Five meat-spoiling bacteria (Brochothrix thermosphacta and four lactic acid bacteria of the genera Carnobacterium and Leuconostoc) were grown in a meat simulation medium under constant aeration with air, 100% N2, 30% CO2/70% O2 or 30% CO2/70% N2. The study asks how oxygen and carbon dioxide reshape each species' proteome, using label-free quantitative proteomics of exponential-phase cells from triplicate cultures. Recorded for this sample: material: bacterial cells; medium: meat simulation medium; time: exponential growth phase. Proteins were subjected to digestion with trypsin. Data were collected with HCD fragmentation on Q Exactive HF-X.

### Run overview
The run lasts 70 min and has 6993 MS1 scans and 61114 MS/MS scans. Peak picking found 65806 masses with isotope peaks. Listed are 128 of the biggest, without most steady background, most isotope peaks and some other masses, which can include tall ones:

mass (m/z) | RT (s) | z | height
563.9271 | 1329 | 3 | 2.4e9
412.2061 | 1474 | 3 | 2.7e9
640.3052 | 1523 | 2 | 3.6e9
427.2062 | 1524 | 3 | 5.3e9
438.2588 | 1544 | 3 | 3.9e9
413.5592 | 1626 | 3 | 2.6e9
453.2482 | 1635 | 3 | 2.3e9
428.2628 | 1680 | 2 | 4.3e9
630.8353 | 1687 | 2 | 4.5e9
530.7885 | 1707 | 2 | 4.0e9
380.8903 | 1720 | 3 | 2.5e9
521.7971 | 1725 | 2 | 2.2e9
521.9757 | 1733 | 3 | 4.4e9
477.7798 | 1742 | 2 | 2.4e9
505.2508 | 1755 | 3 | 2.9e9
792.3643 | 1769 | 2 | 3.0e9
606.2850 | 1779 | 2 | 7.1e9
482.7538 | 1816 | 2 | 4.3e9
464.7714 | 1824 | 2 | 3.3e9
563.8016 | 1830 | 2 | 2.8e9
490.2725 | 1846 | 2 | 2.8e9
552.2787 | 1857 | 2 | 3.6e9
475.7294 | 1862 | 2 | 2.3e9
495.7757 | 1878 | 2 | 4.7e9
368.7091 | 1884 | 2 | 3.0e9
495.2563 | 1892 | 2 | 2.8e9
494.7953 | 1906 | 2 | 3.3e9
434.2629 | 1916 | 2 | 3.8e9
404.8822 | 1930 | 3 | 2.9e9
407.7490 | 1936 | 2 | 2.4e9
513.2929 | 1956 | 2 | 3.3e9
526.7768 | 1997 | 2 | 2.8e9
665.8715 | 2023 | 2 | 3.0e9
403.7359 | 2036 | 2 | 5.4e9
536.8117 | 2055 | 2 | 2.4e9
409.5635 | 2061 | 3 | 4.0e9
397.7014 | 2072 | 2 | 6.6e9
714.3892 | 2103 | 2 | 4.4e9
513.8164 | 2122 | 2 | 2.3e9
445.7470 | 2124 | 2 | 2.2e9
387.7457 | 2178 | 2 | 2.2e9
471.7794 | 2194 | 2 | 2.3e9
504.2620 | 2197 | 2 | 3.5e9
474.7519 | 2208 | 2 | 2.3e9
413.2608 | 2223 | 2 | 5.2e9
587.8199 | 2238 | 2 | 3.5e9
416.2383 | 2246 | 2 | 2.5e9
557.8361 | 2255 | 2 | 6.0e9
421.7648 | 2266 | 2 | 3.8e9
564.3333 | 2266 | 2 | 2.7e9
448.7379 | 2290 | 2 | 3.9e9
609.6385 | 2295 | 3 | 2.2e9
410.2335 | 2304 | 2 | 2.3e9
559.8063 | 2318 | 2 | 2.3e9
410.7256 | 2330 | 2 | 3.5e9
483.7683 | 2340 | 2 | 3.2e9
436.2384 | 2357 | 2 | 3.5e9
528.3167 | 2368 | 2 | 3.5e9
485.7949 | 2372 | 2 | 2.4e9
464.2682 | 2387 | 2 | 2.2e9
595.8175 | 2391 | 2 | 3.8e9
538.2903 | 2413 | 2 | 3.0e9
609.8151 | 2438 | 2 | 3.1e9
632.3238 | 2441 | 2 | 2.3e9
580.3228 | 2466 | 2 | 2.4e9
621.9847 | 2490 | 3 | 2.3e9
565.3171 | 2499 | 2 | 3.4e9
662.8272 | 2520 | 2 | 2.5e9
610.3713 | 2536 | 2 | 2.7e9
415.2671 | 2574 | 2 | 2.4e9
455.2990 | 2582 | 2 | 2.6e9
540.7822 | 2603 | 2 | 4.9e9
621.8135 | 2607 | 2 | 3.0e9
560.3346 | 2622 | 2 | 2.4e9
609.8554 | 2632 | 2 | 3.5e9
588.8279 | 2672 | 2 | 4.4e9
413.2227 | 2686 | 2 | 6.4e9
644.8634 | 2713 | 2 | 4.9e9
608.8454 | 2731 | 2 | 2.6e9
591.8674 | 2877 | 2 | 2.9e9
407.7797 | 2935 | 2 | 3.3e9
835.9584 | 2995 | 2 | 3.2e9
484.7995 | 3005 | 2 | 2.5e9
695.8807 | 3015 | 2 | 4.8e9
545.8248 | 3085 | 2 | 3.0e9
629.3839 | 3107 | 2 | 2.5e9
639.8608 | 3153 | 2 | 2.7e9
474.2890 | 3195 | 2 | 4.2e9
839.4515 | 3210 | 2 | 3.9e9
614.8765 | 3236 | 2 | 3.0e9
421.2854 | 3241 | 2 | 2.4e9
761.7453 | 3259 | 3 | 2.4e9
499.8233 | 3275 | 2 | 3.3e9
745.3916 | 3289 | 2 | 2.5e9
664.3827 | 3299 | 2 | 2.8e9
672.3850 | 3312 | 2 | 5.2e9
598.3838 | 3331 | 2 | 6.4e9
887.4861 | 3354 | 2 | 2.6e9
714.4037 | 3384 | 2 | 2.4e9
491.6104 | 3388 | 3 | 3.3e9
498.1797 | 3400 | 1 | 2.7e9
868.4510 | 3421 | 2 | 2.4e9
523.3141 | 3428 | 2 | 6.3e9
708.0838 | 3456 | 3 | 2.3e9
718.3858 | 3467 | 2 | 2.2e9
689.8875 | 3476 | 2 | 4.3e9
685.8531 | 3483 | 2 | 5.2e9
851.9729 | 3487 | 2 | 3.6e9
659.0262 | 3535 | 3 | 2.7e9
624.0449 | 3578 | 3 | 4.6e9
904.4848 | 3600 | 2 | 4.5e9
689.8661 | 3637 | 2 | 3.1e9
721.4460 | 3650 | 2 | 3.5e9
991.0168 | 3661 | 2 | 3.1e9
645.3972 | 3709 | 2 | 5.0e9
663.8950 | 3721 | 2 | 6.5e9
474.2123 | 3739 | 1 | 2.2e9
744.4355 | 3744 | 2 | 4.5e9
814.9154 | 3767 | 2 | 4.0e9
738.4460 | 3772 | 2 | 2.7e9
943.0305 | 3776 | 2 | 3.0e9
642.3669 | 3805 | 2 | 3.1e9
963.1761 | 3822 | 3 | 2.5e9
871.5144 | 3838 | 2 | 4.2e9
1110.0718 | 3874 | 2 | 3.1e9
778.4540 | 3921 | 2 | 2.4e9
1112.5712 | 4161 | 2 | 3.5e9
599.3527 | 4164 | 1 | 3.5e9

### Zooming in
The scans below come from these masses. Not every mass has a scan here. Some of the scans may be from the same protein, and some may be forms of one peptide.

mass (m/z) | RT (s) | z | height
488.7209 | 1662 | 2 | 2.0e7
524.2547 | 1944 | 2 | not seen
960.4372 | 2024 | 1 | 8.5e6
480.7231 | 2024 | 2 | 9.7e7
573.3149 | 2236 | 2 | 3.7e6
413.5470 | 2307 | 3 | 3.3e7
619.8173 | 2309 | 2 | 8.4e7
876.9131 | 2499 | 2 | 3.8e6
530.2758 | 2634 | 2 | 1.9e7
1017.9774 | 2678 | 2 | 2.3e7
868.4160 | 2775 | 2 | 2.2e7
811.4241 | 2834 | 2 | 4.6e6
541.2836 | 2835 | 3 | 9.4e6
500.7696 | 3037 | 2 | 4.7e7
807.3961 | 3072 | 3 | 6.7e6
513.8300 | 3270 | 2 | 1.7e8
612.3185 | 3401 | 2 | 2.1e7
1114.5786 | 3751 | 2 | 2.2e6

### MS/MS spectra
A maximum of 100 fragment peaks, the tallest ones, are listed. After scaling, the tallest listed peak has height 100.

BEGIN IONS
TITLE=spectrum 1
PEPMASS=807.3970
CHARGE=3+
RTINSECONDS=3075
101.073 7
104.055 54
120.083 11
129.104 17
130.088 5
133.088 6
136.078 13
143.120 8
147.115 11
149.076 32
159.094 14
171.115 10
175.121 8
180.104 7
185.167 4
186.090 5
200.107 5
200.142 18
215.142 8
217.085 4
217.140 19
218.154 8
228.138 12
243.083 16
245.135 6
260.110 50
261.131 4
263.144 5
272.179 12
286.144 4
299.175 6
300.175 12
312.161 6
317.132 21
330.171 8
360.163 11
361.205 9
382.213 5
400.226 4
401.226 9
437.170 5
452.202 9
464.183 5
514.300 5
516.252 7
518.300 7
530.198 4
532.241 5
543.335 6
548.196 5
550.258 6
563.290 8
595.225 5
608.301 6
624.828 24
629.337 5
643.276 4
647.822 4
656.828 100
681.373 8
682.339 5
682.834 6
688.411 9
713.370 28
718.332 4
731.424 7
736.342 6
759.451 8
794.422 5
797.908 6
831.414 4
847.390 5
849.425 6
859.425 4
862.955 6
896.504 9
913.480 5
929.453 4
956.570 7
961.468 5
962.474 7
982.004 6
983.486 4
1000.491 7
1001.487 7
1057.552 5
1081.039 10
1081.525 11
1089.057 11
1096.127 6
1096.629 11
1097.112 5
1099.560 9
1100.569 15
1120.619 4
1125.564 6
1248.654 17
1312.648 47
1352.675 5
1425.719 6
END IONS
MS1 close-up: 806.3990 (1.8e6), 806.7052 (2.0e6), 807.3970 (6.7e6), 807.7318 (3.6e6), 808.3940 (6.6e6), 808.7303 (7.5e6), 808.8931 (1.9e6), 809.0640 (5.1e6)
Interpreted peaks:
mz,ion
147.115,y1
218.154,y2
518.300,y5
688.411,y7
759.451,y8
896.504,y9
608.301,y12^2
1312.648,y13
656.828,y13^2
713.370,y14^2
862.955,y16^2
913.480,y17^2
1081.039,y20^2
260.110,b2
317.132,b3
595.225,b5
129.104,y1-H2O
130.088,y1-NH3
200.142,y2-H2O
1248.654,y13-CH4SO
624.828,y13-CH4SO^2
647.822,y13-H2O^2
681.373,y14-CH4SO^2
962.474,y18-NH3^2
243.083,b2-NH3
143.120,int. GI-CO
171.115,int. GI
186.090,int. QG
200.107,int. QA
215.142,int. TL
217.085,int. DT
272.179,int. LW-CO
300.175,int. LW
312.161,int. DTL-H2O
330.171,int. DTL
401.226,int. TLW
437.170,int. GYDT
464.183,int. QGYD
516.252,int. DTLW
101.073,Imm-Q
104.055,Imm-M
136.078,Imm-Y
159.094,Imm-W
ID: MQGYDTLWLPGM[+15.9949]DHAGIATQAK
Est. probability: 99%
Protein: Valine--tRNA ligase (valS, A0A7Z8CWU0)

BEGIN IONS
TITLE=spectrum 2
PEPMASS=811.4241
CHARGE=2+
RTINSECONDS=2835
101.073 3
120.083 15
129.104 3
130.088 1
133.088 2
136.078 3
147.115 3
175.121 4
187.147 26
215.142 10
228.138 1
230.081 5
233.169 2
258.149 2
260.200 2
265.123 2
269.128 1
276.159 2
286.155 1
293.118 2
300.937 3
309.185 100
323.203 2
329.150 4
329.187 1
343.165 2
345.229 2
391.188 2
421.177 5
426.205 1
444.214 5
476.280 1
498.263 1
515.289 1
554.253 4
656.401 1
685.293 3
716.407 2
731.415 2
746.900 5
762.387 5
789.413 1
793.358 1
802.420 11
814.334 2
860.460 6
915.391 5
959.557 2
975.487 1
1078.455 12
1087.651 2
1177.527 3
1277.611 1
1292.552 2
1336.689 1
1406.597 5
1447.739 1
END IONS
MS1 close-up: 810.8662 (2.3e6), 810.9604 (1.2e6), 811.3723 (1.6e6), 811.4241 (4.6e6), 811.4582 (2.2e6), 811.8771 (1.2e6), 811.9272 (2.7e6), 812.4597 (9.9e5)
Interpreted peaks:
mz,ion
175.121,y1
345.229,y3
731.415,y7
860.460,y8
975.487,y9
1336.689,y12
746.900,y13^2
286.155,b2
762.387,b6
1277.611,b11
269.128,b2-NH3
802.420,prec-H2O^2
120.083,Imm-F
ID: ERFTLDEGLSEAVR
Est. probability: 99%
Protein: Valine--tRNA ligase (valS, A0A7Z8CWU0)
Probable second peptide in the scan: TLNDVYTEMYDEK (2+), giving y1 147.115, b2 215.142, y2 276.159, b3 329.187, y3 391.188, b4 444.214, y4 554.253, y5 685.293, y6 814.334, y7 915.391, y8 1078.455, y9 1177.527, y10 1292.552, y11 1406.597

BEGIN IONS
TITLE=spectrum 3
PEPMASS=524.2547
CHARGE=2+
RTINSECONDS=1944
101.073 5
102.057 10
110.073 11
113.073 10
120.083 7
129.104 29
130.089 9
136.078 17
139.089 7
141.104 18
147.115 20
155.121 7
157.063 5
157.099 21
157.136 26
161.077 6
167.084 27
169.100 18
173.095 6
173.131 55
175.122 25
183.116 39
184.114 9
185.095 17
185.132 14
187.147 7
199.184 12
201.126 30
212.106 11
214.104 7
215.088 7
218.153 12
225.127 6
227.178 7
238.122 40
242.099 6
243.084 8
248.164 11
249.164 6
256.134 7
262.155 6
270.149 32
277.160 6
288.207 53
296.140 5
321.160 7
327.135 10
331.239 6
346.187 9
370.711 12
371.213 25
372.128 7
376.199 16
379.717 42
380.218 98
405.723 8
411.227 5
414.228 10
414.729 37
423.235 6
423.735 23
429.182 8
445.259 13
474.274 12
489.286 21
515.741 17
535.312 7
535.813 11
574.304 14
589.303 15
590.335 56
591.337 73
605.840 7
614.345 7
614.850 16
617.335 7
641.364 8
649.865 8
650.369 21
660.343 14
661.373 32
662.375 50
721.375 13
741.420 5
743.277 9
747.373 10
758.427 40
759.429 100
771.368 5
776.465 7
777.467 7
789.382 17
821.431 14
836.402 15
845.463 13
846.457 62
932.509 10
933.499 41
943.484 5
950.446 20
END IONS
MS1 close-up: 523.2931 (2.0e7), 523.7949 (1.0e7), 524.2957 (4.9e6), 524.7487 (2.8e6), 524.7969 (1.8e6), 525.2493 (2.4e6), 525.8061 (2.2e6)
Interpreted peaks:
mz,ion
175.122,y1
346.187,y3
445.259,y4
574.304,y5
721.375,y6
836.402,y7
950.446,y8
212.106,b2
327.135,b3
184.114,a2
515.741,prec-NH3^2
102.057,Imm-E
120.083,Imm-F
ID: PNDFEVGNR
Est. probability: 90%
Protein: Valine--tRNA ligase (valS, A0A7Z8CWU0)

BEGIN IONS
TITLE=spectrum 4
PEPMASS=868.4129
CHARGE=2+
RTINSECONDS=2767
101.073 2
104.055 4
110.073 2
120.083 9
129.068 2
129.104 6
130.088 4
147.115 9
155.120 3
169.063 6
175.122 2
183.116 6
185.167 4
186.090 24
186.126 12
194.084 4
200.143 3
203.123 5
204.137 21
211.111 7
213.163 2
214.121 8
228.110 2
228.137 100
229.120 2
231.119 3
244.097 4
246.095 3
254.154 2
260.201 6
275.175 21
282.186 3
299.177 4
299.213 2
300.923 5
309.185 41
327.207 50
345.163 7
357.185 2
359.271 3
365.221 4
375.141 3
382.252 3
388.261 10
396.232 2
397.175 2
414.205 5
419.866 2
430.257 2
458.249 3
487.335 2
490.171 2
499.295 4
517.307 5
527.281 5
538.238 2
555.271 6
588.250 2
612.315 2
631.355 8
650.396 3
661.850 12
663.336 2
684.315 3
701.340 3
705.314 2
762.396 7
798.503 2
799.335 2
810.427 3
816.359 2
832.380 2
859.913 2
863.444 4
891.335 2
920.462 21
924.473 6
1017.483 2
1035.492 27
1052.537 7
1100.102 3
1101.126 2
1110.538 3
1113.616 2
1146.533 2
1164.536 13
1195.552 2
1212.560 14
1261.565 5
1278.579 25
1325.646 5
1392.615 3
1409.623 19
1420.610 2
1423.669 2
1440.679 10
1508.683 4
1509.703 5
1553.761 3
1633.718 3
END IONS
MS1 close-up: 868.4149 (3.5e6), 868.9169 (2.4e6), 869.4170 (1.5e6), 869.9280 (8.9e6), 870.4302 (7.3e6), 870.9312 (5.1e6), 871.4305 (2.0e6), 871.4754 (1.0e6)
Interpreted peaks:
mz,ion
147.115,y1
204.137,y2
275.175,y3
388.261,y4
517.307,y5
631.355,y6
762.396,y7
863.444,y8
920.462,y9
1035.492,y10
1164.536,y11
1278.579,y12
1409.623,y13
705.314,y13^2
1508.683,y14
228.137,b2
327.207,b3
458.249,b4
701.340,b6
816.359,b7
129.104,y1-H2O
130.088,y1-NH3
186.126,y2-H2O
499.295,y5-H2O
1017.483,y10-H2O
1146.533,y11-H2O
1261.565,y12-NH3
211.111,b2-NH3
555.271,b5-NH3
684.315,b6-NH3
799.335,b7-NH3
200.143,a2
299.213,a3
430.257,a4
101.073,int. AG-CO
129.068,int. AG
203.123,int. VM-CO
214.121,int. NV
231.119,int. VM
244.097,int. NE
246.095,int. MN
345.163,int. NVM
357.185,int. NEL
375.141,int. MNE
490.171,int. MNED
104.055,Imm-M
ID: INVMNEDGTMNELAGK
Est. probability: 99%
Protein: Valine--tRNA ligase (valS, A0A7Z8CWU0)

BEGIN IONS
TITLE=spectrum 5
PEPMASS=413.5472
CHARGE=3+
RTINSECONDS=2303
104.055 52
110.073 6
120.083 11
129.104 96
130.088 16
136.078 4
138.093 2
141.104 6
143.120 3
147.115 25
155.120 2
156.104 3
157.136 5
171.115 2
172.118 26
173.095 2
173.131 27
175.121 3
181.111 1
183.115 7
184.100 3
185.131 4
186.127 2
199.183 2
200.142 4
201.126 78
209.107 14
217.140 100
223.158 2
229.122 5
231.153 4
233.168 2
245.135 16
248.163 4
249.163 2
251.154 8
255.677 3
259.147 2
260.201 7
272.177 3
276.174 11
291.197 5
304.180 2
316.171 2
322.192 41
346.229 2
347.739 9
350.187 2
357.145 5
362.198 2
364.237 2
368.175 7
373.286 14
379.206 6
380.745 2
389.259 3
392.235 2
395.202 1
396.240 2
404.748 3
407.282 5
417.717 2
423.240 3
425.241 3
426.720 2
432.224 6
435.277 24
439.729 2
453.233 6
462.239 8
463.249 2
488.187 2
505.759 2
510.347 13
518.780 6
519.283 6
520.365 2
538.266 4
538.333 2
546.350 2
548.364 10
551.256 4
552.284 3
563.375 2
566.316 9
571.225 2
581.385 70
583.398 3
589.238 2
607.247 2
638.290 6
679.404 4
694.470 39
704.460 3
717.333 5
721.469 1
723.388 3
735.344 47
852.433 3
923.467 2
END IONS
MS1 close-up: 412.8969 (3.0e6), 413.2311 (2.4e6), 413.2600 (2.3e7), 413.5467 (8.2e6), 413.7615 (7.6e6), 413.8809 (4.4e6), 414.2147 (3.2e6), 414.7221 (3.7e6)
Interpreted peaks:
mz,ion
147.115,y1
248.163,y2
379.206,y3
551.256,y5
638.290,y6
735.344,y7
368.175,y7^2
432.224,y8^2
505.759,y9^2
229.122,b2
129.104,y1-H2O
130.088,y1-NH3
717.333,y7-H2O
201.126,a2
357.145,int. PSGD
389.259,int. LFK
488.187,int. PSGDM
589.238,int. PSGDMT
104.055,Imm-M
120.083,Imm-F
ID: DLFKPSGDMTK
Est. probability: 99%
Protein: Valine--tRNA ligase (valS, A0A7Z8CWU0)
Probable second peptide in the scan: MLAHLLK (2+), giving b2 245.135, y2 260.201, b3 316.171, y3 373.286, b4 453.233, y4 510.347, b5 566.316, y5 581.385, b6 679.404, y6 694.470

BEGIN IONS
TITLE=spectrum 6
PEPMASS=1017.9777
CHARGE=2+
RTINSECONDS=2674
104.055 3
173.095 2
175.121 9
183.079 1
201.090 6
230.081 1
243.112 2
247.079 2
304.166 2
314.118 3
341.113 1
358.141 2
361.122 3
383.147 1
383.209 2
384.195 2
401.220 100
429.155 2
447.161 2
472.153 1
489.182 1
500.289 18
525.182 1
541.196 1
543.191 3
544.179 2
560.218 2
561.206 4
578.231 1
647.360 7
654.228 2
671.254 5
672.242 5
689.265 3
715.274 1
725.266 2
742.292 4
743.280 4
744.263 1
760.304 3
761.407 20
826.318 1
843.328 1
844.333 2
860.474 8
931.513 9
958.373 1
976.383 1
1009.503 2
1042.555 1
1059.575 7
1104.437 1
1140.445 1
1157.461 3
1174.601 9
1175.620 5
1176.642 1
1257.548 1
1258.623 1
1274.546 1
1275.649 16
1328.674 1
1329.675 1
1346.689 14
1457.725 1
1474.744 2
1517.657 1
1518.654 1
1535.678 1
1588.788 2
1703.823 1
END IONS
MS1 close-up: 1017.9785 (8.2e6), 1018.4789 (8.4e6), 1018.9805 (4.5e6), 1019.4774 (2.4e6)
Interpreted peaks:
mz,ion
175.121,y1
304.166,y2
401.220,y3
500.289,y4
647.360,y5
761.407,y6
860.474,y7
931.513,y8
1059.575,y9
1174.601,y10
1275.649,y11
1346.689,y12
1474.744,y13
1588.788,y14
1703.823,y15
201.090,b2
447.161,b4
561.206,b5
689.265,b6
760.304,b7
976.383,b9
1104.437,b10
1274.546,b12
383.209,y3-H2O
384.195,y3-NH3
1042.555,y9-NH3
1258.623,y11-NH3
1328.674,y12-H2O
1457.725,y13-NH3
183.079,b2-H2O
314.118,b3-H2O
429.155,b4-H2O
543.191,b5-H2O
544.179,b5-NH3
671.254,b6-H2O
672.242,b6-NH3
742.292,b7-H2O
743.280,b7-NH3
844.333,b8-NH3
958.373,b9-H2O
1157.461,b11-H2O
1517.657,b14-H2O
173.095,a2
230.081,int. DN
243.112,int. NQ
247.079,int. MD
358.141,int. DNQ
361.122,int. MDN
489.182,int. MDNQ
104.055,Imm-M
1329.675,y12-H2O 13C
1518.654,b14-H2O 13C
ID: EAMDNQATDQAVNFVPER
Est. probability: 99%
Protein: Valine--tRNA ligase (valS, A0A7Z8CWU0)

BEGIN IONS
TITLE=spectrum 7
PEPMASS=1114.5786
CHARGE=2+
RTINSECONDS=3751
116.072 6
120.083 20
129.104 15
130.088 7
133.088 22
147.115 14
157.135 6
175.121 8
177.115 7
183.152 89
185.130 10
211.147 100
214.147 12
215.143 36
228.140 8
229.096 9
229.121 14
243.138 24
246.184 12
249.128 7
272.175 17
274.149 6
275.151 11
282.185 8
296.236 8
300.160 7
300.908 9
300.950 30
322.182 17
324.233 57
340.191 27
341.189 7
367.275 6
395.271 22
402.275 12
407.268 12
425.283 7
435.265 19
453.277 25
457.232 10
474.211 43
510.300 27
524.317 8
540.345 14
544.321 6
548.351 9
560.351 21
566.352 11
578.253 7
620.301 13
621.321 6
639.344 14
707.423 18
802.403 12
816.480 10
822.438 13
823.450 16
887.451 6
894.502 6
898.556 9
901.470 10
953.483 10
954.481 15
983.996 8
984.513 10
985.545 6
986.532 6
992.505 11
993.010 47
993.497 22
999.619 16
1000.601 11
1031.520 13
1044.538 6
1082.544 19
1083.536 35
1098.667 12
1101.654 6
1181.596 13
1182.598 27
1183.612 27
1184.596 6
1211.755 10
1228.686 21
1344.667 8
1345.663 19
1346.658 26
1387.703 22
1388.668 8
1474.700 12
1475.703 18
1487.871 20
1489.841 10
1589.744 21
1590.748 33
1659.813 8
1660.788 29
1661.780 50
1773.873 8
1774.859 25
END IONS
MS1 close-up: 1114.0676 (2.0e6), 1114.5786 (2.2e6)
Interpreted peaks:
mz,ion
147.115,y1
246.184,y2
402.275,y4
560.351,y6
707.423,y7
822.438,y8
953.483,y9
1082.544,y10
1181.596,y11
1344.667,y12
243.138,b2
340.191,b3
453.277,b4
1044.538,b9
129.104,y1-H2O
130.088,y1-NH3
322.182,b3-H2O
435.265,b4-H2O
548.351,b5-H2O
215.143,a2
425.283,a4
120.083,Imm-F
954.481,y9 13C
1182.598,y11 13C
1345.663,y12 13C
1346.658,y12 13C2
ID: EIPIIADEYVEMDFGTGVVK isolated at M+3
Est. probability: 99%
Protein: Valine--tRNA ligase (valS, A0A7Z8CWU0)

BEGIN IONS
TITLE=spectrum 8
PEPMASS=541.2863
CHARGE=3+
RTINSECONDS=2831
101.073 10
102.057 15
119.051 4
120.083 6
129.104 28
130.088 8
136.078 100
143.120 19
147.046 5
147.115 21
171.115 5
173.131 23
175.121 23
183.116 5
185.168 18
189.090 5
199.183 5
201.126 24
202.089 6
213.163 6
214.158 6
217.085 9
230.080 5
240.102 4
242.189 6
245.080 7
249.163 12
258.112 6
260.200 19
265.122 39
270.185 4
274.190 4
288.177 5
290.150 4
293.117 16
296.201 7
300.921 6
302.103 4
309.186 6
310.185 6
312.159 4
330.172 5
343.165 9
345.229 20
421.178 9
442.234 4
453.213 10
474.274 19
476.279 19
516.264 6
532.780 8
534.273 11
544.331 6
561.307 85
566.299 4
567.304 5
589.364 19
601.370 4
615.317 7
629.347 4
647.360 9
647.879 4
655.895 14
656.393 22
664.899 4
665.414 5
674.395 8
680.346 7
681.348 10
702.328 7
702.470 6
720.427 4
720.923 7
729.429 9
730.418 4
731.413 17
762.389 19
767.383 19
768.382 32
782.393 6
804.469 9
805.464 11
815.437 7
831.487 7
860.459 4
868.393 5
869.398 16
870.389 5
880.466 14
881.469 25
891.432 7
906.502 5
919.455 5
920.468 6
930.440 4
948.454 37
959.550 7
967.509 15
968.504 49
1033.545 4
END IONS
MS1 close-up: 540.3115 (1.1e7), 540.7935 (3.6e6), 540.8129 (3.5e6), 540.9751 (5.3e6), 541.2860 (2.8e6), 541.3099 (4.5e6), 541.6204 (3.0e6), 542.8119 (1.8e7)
The same neutral mass as scan 2, in a different charge state and at about the same time. Recurring here: scan 2's b6, y1, y3, y7 and y8.
Interpreted peaks:
mz,ion
175.121,y1
274.190,y2
345.229,y3
474.274,y4
561.307,y5
674.395,y6
731.413,y7
860.459,y8
534.273,b4
647.360,b5
762.389,b6
891.432,b7
948.454,b8
516.264,b4-H2O
629.347,b5-H2O
930.440,b8-H2O
102.057,a1
302.103,int. DEG
312.159,int. TLD-H2O
330.172,int. TLD
120.083,Imm-F
ID: ERFTLDEGLSEAVR
Est. probability: 99%
Protein: Valine--tRNA ligase (valS, A0A7Z8CWU0)
Probable second peptide in the scan: ISLSNLYDR (2+), giving b2 201.126, y2 290.150, y3 453.213, y4 566.299, y5 680.346, y6 767.383, y7 880.466

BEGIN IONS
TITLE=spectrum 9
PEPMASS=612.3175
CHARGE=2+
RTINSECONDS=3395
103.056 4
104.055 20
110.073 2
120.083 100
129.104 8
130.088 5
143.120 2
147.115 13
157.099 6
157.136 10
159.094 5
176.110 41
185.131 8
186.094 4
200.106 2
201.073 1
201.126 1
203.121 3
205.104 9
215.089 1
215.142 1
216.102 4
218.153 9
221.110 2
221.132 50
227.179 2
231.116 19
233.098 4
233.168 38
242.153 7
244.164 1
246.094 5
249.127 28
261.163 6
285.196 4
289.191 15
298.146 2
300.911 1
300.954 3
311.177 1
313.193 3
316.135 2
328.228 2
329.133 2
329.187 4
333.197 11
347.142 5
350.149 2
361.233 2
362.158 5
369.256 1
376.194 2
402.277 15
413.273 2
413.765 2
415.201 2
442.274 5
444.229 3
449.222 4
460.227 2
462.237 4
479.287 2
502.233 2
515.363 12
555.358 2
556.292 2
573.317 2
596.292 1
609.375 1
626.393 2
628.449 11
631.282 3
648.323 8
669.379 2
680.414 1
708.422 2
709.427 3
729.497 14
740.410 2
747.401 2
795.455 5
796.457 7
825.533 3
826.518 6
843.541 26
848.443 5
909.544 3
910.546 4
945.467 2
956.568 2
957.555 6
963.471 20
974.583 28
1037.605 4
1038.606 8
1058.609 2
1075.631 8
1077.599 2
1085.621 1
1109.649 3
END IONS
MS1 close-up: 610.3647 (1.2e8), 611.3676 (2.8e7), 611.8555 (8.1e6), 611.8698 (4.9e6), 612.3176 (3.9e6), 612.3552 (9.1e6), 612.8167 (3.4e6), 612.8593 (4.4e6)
Interpreted peaks:
mz,ion
147.115,y1
333.197,y2
462.237,y3
648.323,y4
848.443,y6
963.471,y7
261.163,b2
376.194,b3
129.104,y1-H2O
130.088,y1-NH3
444.229,y3-H2O
945.467,y7-H2O
233.168,a2
415.201,int. VWE
120.083,Imm-F
159.094,Imm-W
ID: FIDTVWEWK
Est. probability: 99%
Protein: Valine--tRNA ligase (valS, A0A7Z8CWU0)
Probable second peptide in the scan: FTMNTLLLAAK (2+), giving y2 218.153, b2 249.127, y3 289.191, y4 402.277, y5 515.363, y6 628.449, y7 729.497, y8 843.541, y9 974.583, y10 1075.631

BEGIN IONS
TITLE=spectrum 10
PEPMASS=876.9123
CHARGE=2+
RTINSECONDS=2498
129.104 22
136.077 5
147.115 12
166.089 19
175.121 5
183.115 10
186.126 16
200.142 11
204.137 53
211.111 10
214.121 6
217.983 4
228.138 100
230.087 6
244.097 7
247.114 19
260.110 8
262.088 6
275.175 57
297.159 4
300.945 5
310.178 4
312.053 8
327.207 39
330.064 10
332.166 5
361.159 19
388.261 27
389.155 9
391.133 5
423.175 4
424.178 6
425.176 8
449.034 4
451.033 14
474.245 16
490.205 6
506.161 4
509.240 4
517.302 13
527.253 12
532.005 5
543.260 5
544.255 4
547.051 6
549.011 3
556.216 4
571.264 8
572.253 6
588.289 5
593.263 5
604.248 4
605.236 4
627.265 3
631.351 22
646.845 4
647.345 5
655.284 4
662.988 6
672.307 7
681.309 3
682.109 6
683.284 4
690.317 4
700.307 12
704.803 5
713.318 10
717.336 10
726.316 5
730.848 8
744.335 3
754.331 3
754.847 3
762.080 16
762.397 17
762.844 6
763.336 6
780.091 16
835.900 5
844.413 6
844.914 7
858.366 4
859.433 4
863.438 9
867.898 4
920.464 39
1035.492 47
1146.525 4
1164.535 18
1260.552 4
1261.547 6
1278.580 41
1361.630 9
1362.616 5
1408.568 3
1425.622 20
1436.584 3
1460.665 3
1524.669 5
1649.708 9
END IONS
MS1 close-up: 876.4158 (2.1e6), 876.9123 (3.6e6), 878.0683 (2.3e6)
Interpreted peaks:
mz,ion
147.115,y1
204.137,y2
275.175,y3
388.261,y4
517.302,y5
631.351,y6
762.397,y7
863.438,y8
920.464,y9
1035.492,y10
1164.535,y11
1278.580,y12
1425.622,y13
713.318,y13^2
762.844,y14^2
228.138,b2
327.207,b3
474.245,b4
588.289,b5
717.336,b6
129.104,y1-H2O
186.126,y2-H2O
509.240,y10-H2O^2
1146.525,y11-H2O
1261.547,y12-NH3
681.309,y13-CH4SO^2
704.803,y13-NH3^2
730.848,y14-CH4SO^2
754.331,y14-NH3^2
211.111,b2-NH3
310.178,b3-NH3
571.264,b5-NH3
700.307,b6-NH3
200.142,a2
844.413,prec-CH4SO^2
867.898,prec-NH3^2
214.121,int. NV
244.097,int. NE
247.114,int. VM[+15.9949]
262.088,int. M[+15.9949]N
361.159,int. NVM[+15.9949]
391.133,int. M[+15.9949]NE
490.205,int. VM[+15.9949]NE
506.161,int. M[+15.9949]NED
844.914,prec-CH4SO^2 13C
ID: INVM[+15.9949]NEDGTMNELAGK isolated at M+1
Est. probability: 99%
Protein: Valine--tRNA ligase (valS, A0A7Z8CWU0)

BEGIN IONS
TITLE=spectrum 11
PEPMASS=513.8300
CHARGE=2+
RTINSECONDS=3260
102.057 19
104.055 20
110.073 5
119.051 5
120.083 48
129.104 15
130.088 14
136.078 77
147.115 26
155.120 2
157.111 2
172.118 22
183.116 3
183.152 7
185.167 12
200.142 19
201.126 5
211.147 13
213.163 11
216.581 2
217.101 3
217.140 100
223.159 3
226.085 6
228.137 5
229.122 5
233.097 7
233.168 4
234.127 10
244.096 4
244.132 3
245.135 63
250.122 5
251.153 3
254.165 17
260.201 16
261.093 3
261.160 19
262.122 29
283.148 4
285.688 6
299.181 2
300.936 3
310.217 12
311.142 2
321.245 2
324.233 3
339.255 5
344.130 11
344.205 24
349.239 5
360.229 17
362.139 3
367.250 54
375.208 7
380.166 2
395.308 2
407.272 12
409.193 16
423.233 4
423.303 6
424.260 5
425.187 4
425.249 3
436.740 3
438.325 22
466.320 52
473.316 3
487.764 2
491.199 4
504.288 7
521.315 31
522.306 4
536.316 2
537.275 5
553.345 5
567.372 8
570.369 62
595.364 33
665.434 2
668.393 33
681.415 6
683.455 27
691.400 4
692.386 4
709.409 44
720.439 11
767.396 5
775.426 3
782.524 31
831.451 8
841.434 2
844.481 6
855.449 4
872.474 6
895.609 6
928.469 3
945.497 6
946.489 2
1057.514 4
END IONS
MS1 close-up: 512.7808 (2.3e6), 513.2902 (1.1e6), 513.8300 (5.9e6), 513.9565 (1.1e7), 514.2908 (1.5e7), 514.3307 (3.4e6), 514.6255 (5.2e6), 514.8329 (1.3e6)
Interpreted peaks:
mz,ion
147.115,y1
261.160,y2
360.229,y3
473.316,y4
570.369,y5
285.688,y5^2
683.455,y6
782.524,y7
895.609,y8
245.135,b2
344.205,b3
129.104,y1-H2O
130.088,y1-NH3
244.132,y2-NH3
553.345,y5-NH3
217.140,a2
310.217,int. VLP
324.233,int. LPI
423.303,int. LVLP
424.260,int. PIVN
104.055,Imm-M
ID: MLVLPIVNK
Est. probability: 99%
Protein: Valine--tRNA ligase (valS, A0A7Z8CWU0)
Probable second peptide in the scan: RPLVENYFNFIK (3+), giving b2 254.165, y2 260.201, b3 367.250, y3 407.272, b4 466.320, y4 521.315, b5 595.364, b6 709.409, y6 831.451, b7 872.474, y7 945.497

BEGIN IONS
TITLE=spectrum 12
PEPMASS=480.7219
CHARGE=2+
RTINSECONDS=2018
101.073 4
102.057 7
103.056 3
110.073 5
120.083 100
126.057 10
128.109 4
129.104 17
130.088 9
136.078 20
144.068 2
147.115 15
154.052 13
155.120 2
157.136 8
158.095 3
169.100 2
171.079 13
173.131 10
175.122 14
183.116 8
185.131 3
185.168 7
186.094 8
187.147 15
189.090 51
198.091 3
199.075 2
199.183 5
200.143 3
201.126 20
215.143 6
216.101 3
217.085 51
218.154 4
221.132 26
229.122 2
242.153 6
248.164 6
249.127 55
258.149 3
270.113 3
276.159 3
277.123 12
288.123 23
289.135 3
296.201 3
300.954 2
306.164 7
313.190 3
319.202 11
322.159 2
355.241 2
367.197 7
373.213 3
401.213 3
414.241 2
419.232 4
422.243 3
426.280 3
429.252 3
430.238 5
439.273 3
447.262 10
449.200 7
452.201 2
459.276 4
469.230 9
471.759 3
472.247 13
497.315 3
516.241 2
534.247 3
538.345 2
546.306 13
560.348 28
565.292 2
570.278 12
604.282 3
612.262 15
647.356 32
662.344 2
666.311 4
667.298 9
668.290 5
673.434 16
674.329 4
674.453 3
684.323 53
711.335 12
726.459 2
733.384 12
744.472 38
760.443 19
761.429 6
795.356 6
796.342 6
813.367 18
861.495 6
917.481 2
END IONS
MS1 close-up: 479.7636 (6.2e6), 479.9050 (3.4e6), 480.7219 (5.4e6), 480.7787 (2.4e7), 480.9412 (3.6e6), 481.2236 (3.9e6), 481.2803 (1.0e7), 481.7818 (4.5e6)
Interpreted peaks:
mz,ion
175.122,y1
306.164,y2
469.230,y3
570.278,y4
684.323,y5
813.367,y6
277.123,b2
158.095,y1-NH3
289.135,y2-NH3
452.201,y3-NH3
666.311,y5-H2O
667.298,y5-NH3
795.356,y6-H2O
796.342,y6-NH3
249.127,a2
102.057,Imm-E
120.083,Imm-F
136.078,Imm-Y
ID: FENTYMR
Est. probability: 98%
Protein: Valine--tRNA ligase (valS, A0A7Z8CWU0)

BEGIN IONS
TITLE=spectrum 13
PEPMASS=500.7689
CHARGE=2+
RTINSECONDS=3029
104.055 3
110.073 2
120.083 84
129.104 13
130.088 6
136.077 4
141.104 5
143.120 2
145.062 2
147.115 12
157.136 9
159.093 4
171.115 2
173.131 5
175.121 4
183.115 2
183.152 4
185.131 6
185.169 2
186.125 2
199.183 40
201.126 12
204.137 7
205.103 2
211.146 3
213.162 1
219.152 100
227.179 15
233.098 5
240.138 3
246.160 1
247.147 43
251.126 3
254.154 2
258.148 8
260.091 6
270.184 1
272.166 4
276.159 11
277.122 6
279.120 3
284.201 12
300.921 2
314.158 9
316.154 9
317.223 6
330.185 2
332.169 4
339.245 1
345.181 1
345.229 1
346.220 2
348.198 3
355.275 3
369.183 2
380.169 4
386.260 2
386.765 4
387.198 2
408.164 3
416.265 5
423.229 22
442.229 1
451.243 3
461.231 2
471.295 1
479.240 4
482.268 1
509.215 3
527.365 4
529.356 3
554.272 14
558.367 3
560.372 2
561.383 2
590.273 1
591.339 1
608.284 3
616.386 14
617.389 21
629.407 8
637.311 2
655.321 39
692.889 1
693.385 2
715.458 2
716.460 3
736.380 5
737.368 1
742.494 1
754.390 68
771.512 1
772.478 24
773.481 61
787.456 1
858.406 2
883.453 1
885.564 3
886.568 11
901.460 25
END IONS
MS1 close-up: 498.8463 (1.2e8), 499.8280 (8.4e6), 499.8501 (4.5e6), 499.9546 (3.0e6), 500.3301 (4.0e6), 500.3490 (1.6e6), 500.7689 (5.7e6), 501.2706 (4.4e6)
Interpreted peaks:
mz,ion
147.115,y1
276.159,y2
423.229,y3
554.272,y4
655.321,y5
754.390,y6
901.460,y7
247.147,b2
346.220,b3
129.104,y1-H2O
130.088,y1-NH3
258.148,y2-H2O
637.311,y5-H2O
736.380,y6-H2O
737.368,y6-NH3
369.183,y6-NH3^2
883.453,y7-H2O
442.229,y7-H2O^2
219.152,a2
173.131,int. VT-CO
183.115,int. VT-H2O
201.126,int. VT
205.103,int. TM-CO
233.098,int. TM
251.126,int. MF-CO
277.122,int. FE
279.120,int. MF
314.158,int. VTM-H2O
330.185,int. FVT-H2O
332.169,int. VTM
348.198,int. FVT
380.169,int. TMF
408.164,int. MFE
479.240,int. FVTM
509.215,int. TMFE
104.055,Imm-M
120.083,Imm-F
ID: VFVTMFEK
Est. probability: 99%
Protein: Valine--tRNA ligase (valS, A0A7Z8CWU0)

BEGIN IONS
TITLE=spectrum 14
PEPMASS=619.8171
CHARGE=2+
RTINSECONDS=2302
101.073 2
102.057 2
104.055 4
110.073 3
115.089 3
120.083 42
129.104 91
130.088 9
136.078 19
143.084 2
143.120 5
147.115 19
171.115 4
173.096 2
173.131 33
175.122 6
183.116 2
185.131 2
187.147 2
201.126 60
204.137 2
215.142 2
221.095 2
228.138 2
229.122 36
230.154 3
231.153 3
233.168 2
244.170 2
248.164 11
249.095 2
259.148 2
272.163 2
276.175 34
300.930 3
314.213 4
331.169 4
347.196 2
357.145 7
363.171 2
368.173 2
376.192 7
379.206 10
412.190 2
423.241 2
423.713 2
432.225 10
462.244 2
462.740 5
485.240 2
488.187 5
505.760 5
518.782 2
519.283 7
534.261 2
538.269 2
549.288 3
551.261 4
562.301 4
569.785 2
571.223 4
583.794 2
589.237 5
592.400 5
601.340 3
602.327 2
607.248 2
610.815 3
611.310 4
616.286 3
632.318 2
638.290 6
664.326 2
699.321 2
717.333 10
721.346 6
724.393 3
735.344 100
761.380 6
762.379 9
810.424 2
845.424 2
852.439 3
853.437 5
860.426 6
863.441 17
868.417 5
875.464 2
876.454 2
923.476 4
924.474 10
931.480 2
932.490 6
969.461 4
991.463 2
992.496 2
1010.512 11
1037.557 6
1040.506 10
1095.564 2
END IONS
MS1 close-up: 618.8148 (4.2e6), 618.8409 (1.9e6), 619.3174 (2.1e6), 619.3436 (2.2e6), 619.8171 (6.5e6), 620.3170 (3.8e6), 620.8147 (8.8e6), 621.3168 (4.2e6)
The same neutral mass as scan 5, at another charge and at about the same time. Recurring here: that scan's y2, y3, y5, y6, y7, y7^2, y8^2 and y9^2.
Interpreted peaks:
mz,ion
147.115,y1
248.164,y2
379.206,y3
551.261,y5
638.290,y6
735.344,y7
368.173,y7^2
863.441,y8
432.225,y8^2
1010.512,y9
505.760,y9^2
562.301,y10^2
229.122,b2
376.192,b3
601.340,b5
860.426,b8
991.463,b9
129.104,y1-H2O
130.088,y1-NH3
230.154,y2-H2O
717.333,y7-H2O
845.424,y8-H2O
423.713,y8-NH3^2
992.496,y9-H2O
201.126,a2
610.815,prec-H2O^2
276.175,int. FK
357.145,int. PSGD
488.187,int. PSGDM
589.237,int. PSGDMT
104.055,Imm-M
120.083,Imm-F
ID: DLFKPSGDMTK
Est. probability: 99%
Protein: Valine--tRNA ligase (valS, A0A7Z8CWU0)
Probable second peptide in the scan: TVATFGDSDSIK (2+), giving b3 272.163, y6 664.326, y7 721.346, y8 868.417, y9 969.461, y10 1040.506

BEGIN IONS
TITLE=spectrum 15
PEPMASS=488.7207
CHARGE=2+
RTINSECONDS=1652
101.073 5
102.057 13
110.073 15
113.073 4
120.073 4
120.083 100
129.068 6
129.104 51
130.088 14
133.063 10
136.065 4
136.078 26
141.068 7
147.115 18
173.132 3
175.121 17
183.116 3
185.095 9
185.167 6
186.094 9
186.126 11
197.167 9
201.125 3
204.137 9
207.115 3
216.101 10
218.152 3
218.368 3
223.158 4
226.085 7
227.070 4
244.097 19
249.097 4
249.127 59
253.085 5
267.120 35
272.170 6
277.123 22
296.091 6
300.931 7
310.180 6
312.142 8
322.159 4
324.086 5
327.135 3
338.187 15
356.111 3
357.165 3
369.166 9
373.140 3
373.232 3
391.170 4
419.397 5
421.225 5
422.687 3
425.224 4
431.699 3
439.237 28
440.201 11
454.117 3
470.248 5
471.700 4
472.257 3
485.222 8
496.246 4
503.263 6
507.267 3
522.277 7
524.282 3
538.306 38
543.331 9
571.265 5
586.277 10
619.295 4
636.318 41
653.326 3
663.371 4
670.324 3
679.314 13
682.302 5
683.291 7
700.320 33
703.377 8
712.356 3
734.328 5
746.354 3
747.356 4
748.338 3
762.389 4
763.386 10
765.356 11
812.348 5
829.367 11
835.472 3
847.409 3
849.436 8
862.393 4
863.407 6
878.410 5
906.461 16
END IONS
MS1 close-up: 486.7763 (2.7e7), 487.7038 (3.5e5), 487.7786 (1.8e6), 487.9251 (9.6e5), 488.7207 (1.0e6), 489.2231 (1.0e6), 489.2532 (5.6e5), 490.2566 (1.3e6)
Compared with scan 12, the neutral mass is about 16.00 Da heavier. The peaks in common include scan 12's b2 and y1. Moved by the same mass: that scan's y2 to 322.159, y3 to 485.222, y4 to 586.277, y5 to 700.320, y6 to 829.367.
Interpreted peaks:
mz,ion
175.121,y1
322.159,y2
485.222,y3
586.277,y4
700.320,y5
829.367,y6
277.123,b2
391.170,b3
421.225,y3-CH4SO
522.277,y4-CH4SO
636.318,y5-CH4SO
682.302,y5-H2O
683.291,y5-NH3
249.127,a2
102.057,Imm-E
120.083,Imm-F
136.078,Imm-Y
ID: FENTYM[+15.9949]R
Est. probability: 95%
Protein: Valine--tRNA ligase (valS, A0A7Z8CWU0)

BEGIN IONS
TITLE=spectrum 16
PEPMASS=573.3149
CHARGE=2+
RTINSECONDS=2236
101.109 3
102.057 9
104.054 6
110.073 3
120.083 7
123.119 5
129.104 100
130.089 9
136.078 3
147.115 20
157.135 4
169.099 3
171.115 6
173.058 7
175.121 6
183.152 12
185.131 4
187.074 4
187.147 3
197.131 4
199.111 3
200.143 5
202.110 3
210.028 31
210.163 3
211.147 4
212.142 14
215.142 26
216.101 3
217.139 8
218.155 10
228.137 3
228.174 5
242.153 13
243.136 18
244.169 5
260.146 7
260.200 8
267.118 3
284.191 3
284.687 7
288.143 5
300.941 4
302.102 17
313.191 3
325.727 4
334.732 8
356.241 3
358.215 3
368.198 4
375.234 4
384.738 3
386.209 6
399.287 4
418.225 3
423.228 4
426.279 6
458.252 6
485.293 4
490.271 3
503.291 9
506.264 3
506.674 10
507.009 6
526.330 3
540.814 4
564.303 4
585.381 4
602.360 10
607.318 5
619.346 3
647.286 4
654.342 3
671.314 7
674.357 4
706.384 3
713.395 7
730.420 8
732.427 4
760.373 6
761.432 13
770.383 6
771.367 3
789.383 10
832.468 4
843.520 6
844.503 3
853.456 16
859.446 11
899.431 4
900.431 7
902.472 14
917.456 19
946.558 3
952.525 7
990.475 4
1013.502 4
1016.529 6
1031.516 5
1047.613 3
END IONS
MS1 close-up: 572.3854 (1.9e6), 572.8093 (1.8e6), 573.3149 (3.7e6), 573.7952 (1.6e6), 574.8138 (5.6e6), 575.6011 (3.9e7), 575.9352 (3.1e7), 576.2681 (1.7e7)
Interpreted peaks:
mz,ion
147.115,y1
423.228,y3
671.314,y5
770.383,y6
917.456,y7
1016.529,y8
228.174,b2
129.104,y1-H2O
130.089,y1-NH3
506.264,y4-CH4SO
607.318,y5-CH4SO
706.384,y6-CH4SO
853.456,y7-CH4SO
899.431,y7-H2O
900.431,y7-NH3
952.525,y8-CH4SO
210.163,b2-H2O
211.147,b2-NH3
358.215,b3-NH3
101.109,a1
540.814,prec-CH4SO^2
564.303,prec-NH3^2
102.057,Imm-E
104.054,Imm-M
120.083,Imm-F
ID: KVFVTM[+15.9949]FEK isolated at M+1
Est. probability: 99%
Protein: Valine--tRNA ligase (valS, A0A7Z8CWU0)

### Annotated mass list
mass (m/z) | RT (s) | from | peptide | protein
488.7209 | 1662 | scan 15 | FENTYM[+15.9949]R | valS
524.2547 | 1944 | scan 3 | PNDFEVGNR | valS
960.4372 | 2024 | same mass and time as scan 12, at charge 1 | FENTYMR | valS
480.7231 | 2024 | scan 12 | FENTYMR | valS
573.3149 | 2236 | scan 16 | KVFVTM[+15.9949]FEK isolated at M+1 | valS
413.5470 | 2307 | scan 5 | DLFKPSGDMTK | valS
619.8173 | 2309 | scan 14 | DLFKPSGDMTK | valS
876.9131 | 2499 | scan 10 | INVM[+15.9949]NEDGTMNELAGK isolated at M+1 | valS
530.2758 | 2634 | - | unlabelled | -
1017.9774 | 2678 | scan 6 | EAMDNQATDQAVNFVPER | valS
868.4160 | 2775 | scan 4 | INVMNEDGTMNELAGK | valS
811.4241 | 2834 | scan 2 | ERFTLDEGLSEAVR | valS
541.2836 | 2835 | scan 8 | ERFTLDEGLSEAVR | valS
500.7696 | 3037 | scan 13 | VFVTMFEK | valS
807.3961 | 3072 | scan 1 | MQGYDTLWLPGM[+15.9949]DHAGIATQAK | valS
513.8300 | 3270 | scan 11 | MLVLPIVNK | valS
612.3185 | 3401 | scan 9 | FIDTVWEWK | valS
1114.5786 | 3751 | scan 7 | EIPIIADEYVEMDFGTGVVK isolated at M+3 | valS

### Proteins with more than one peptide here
- Scans 1, 2, 3, 4, 5, 6, 7, 8, 9, 10, 11, 12, 13, 14, 15 and 16: 12 peptides of Valine--tRNA ligase (valS, A0A7Z8CWU0). These scans cover residues 28-38, 74-95, 115-123, 146-168, 248-276, 283-291, 297-312 and 373-397 of its 881 residues.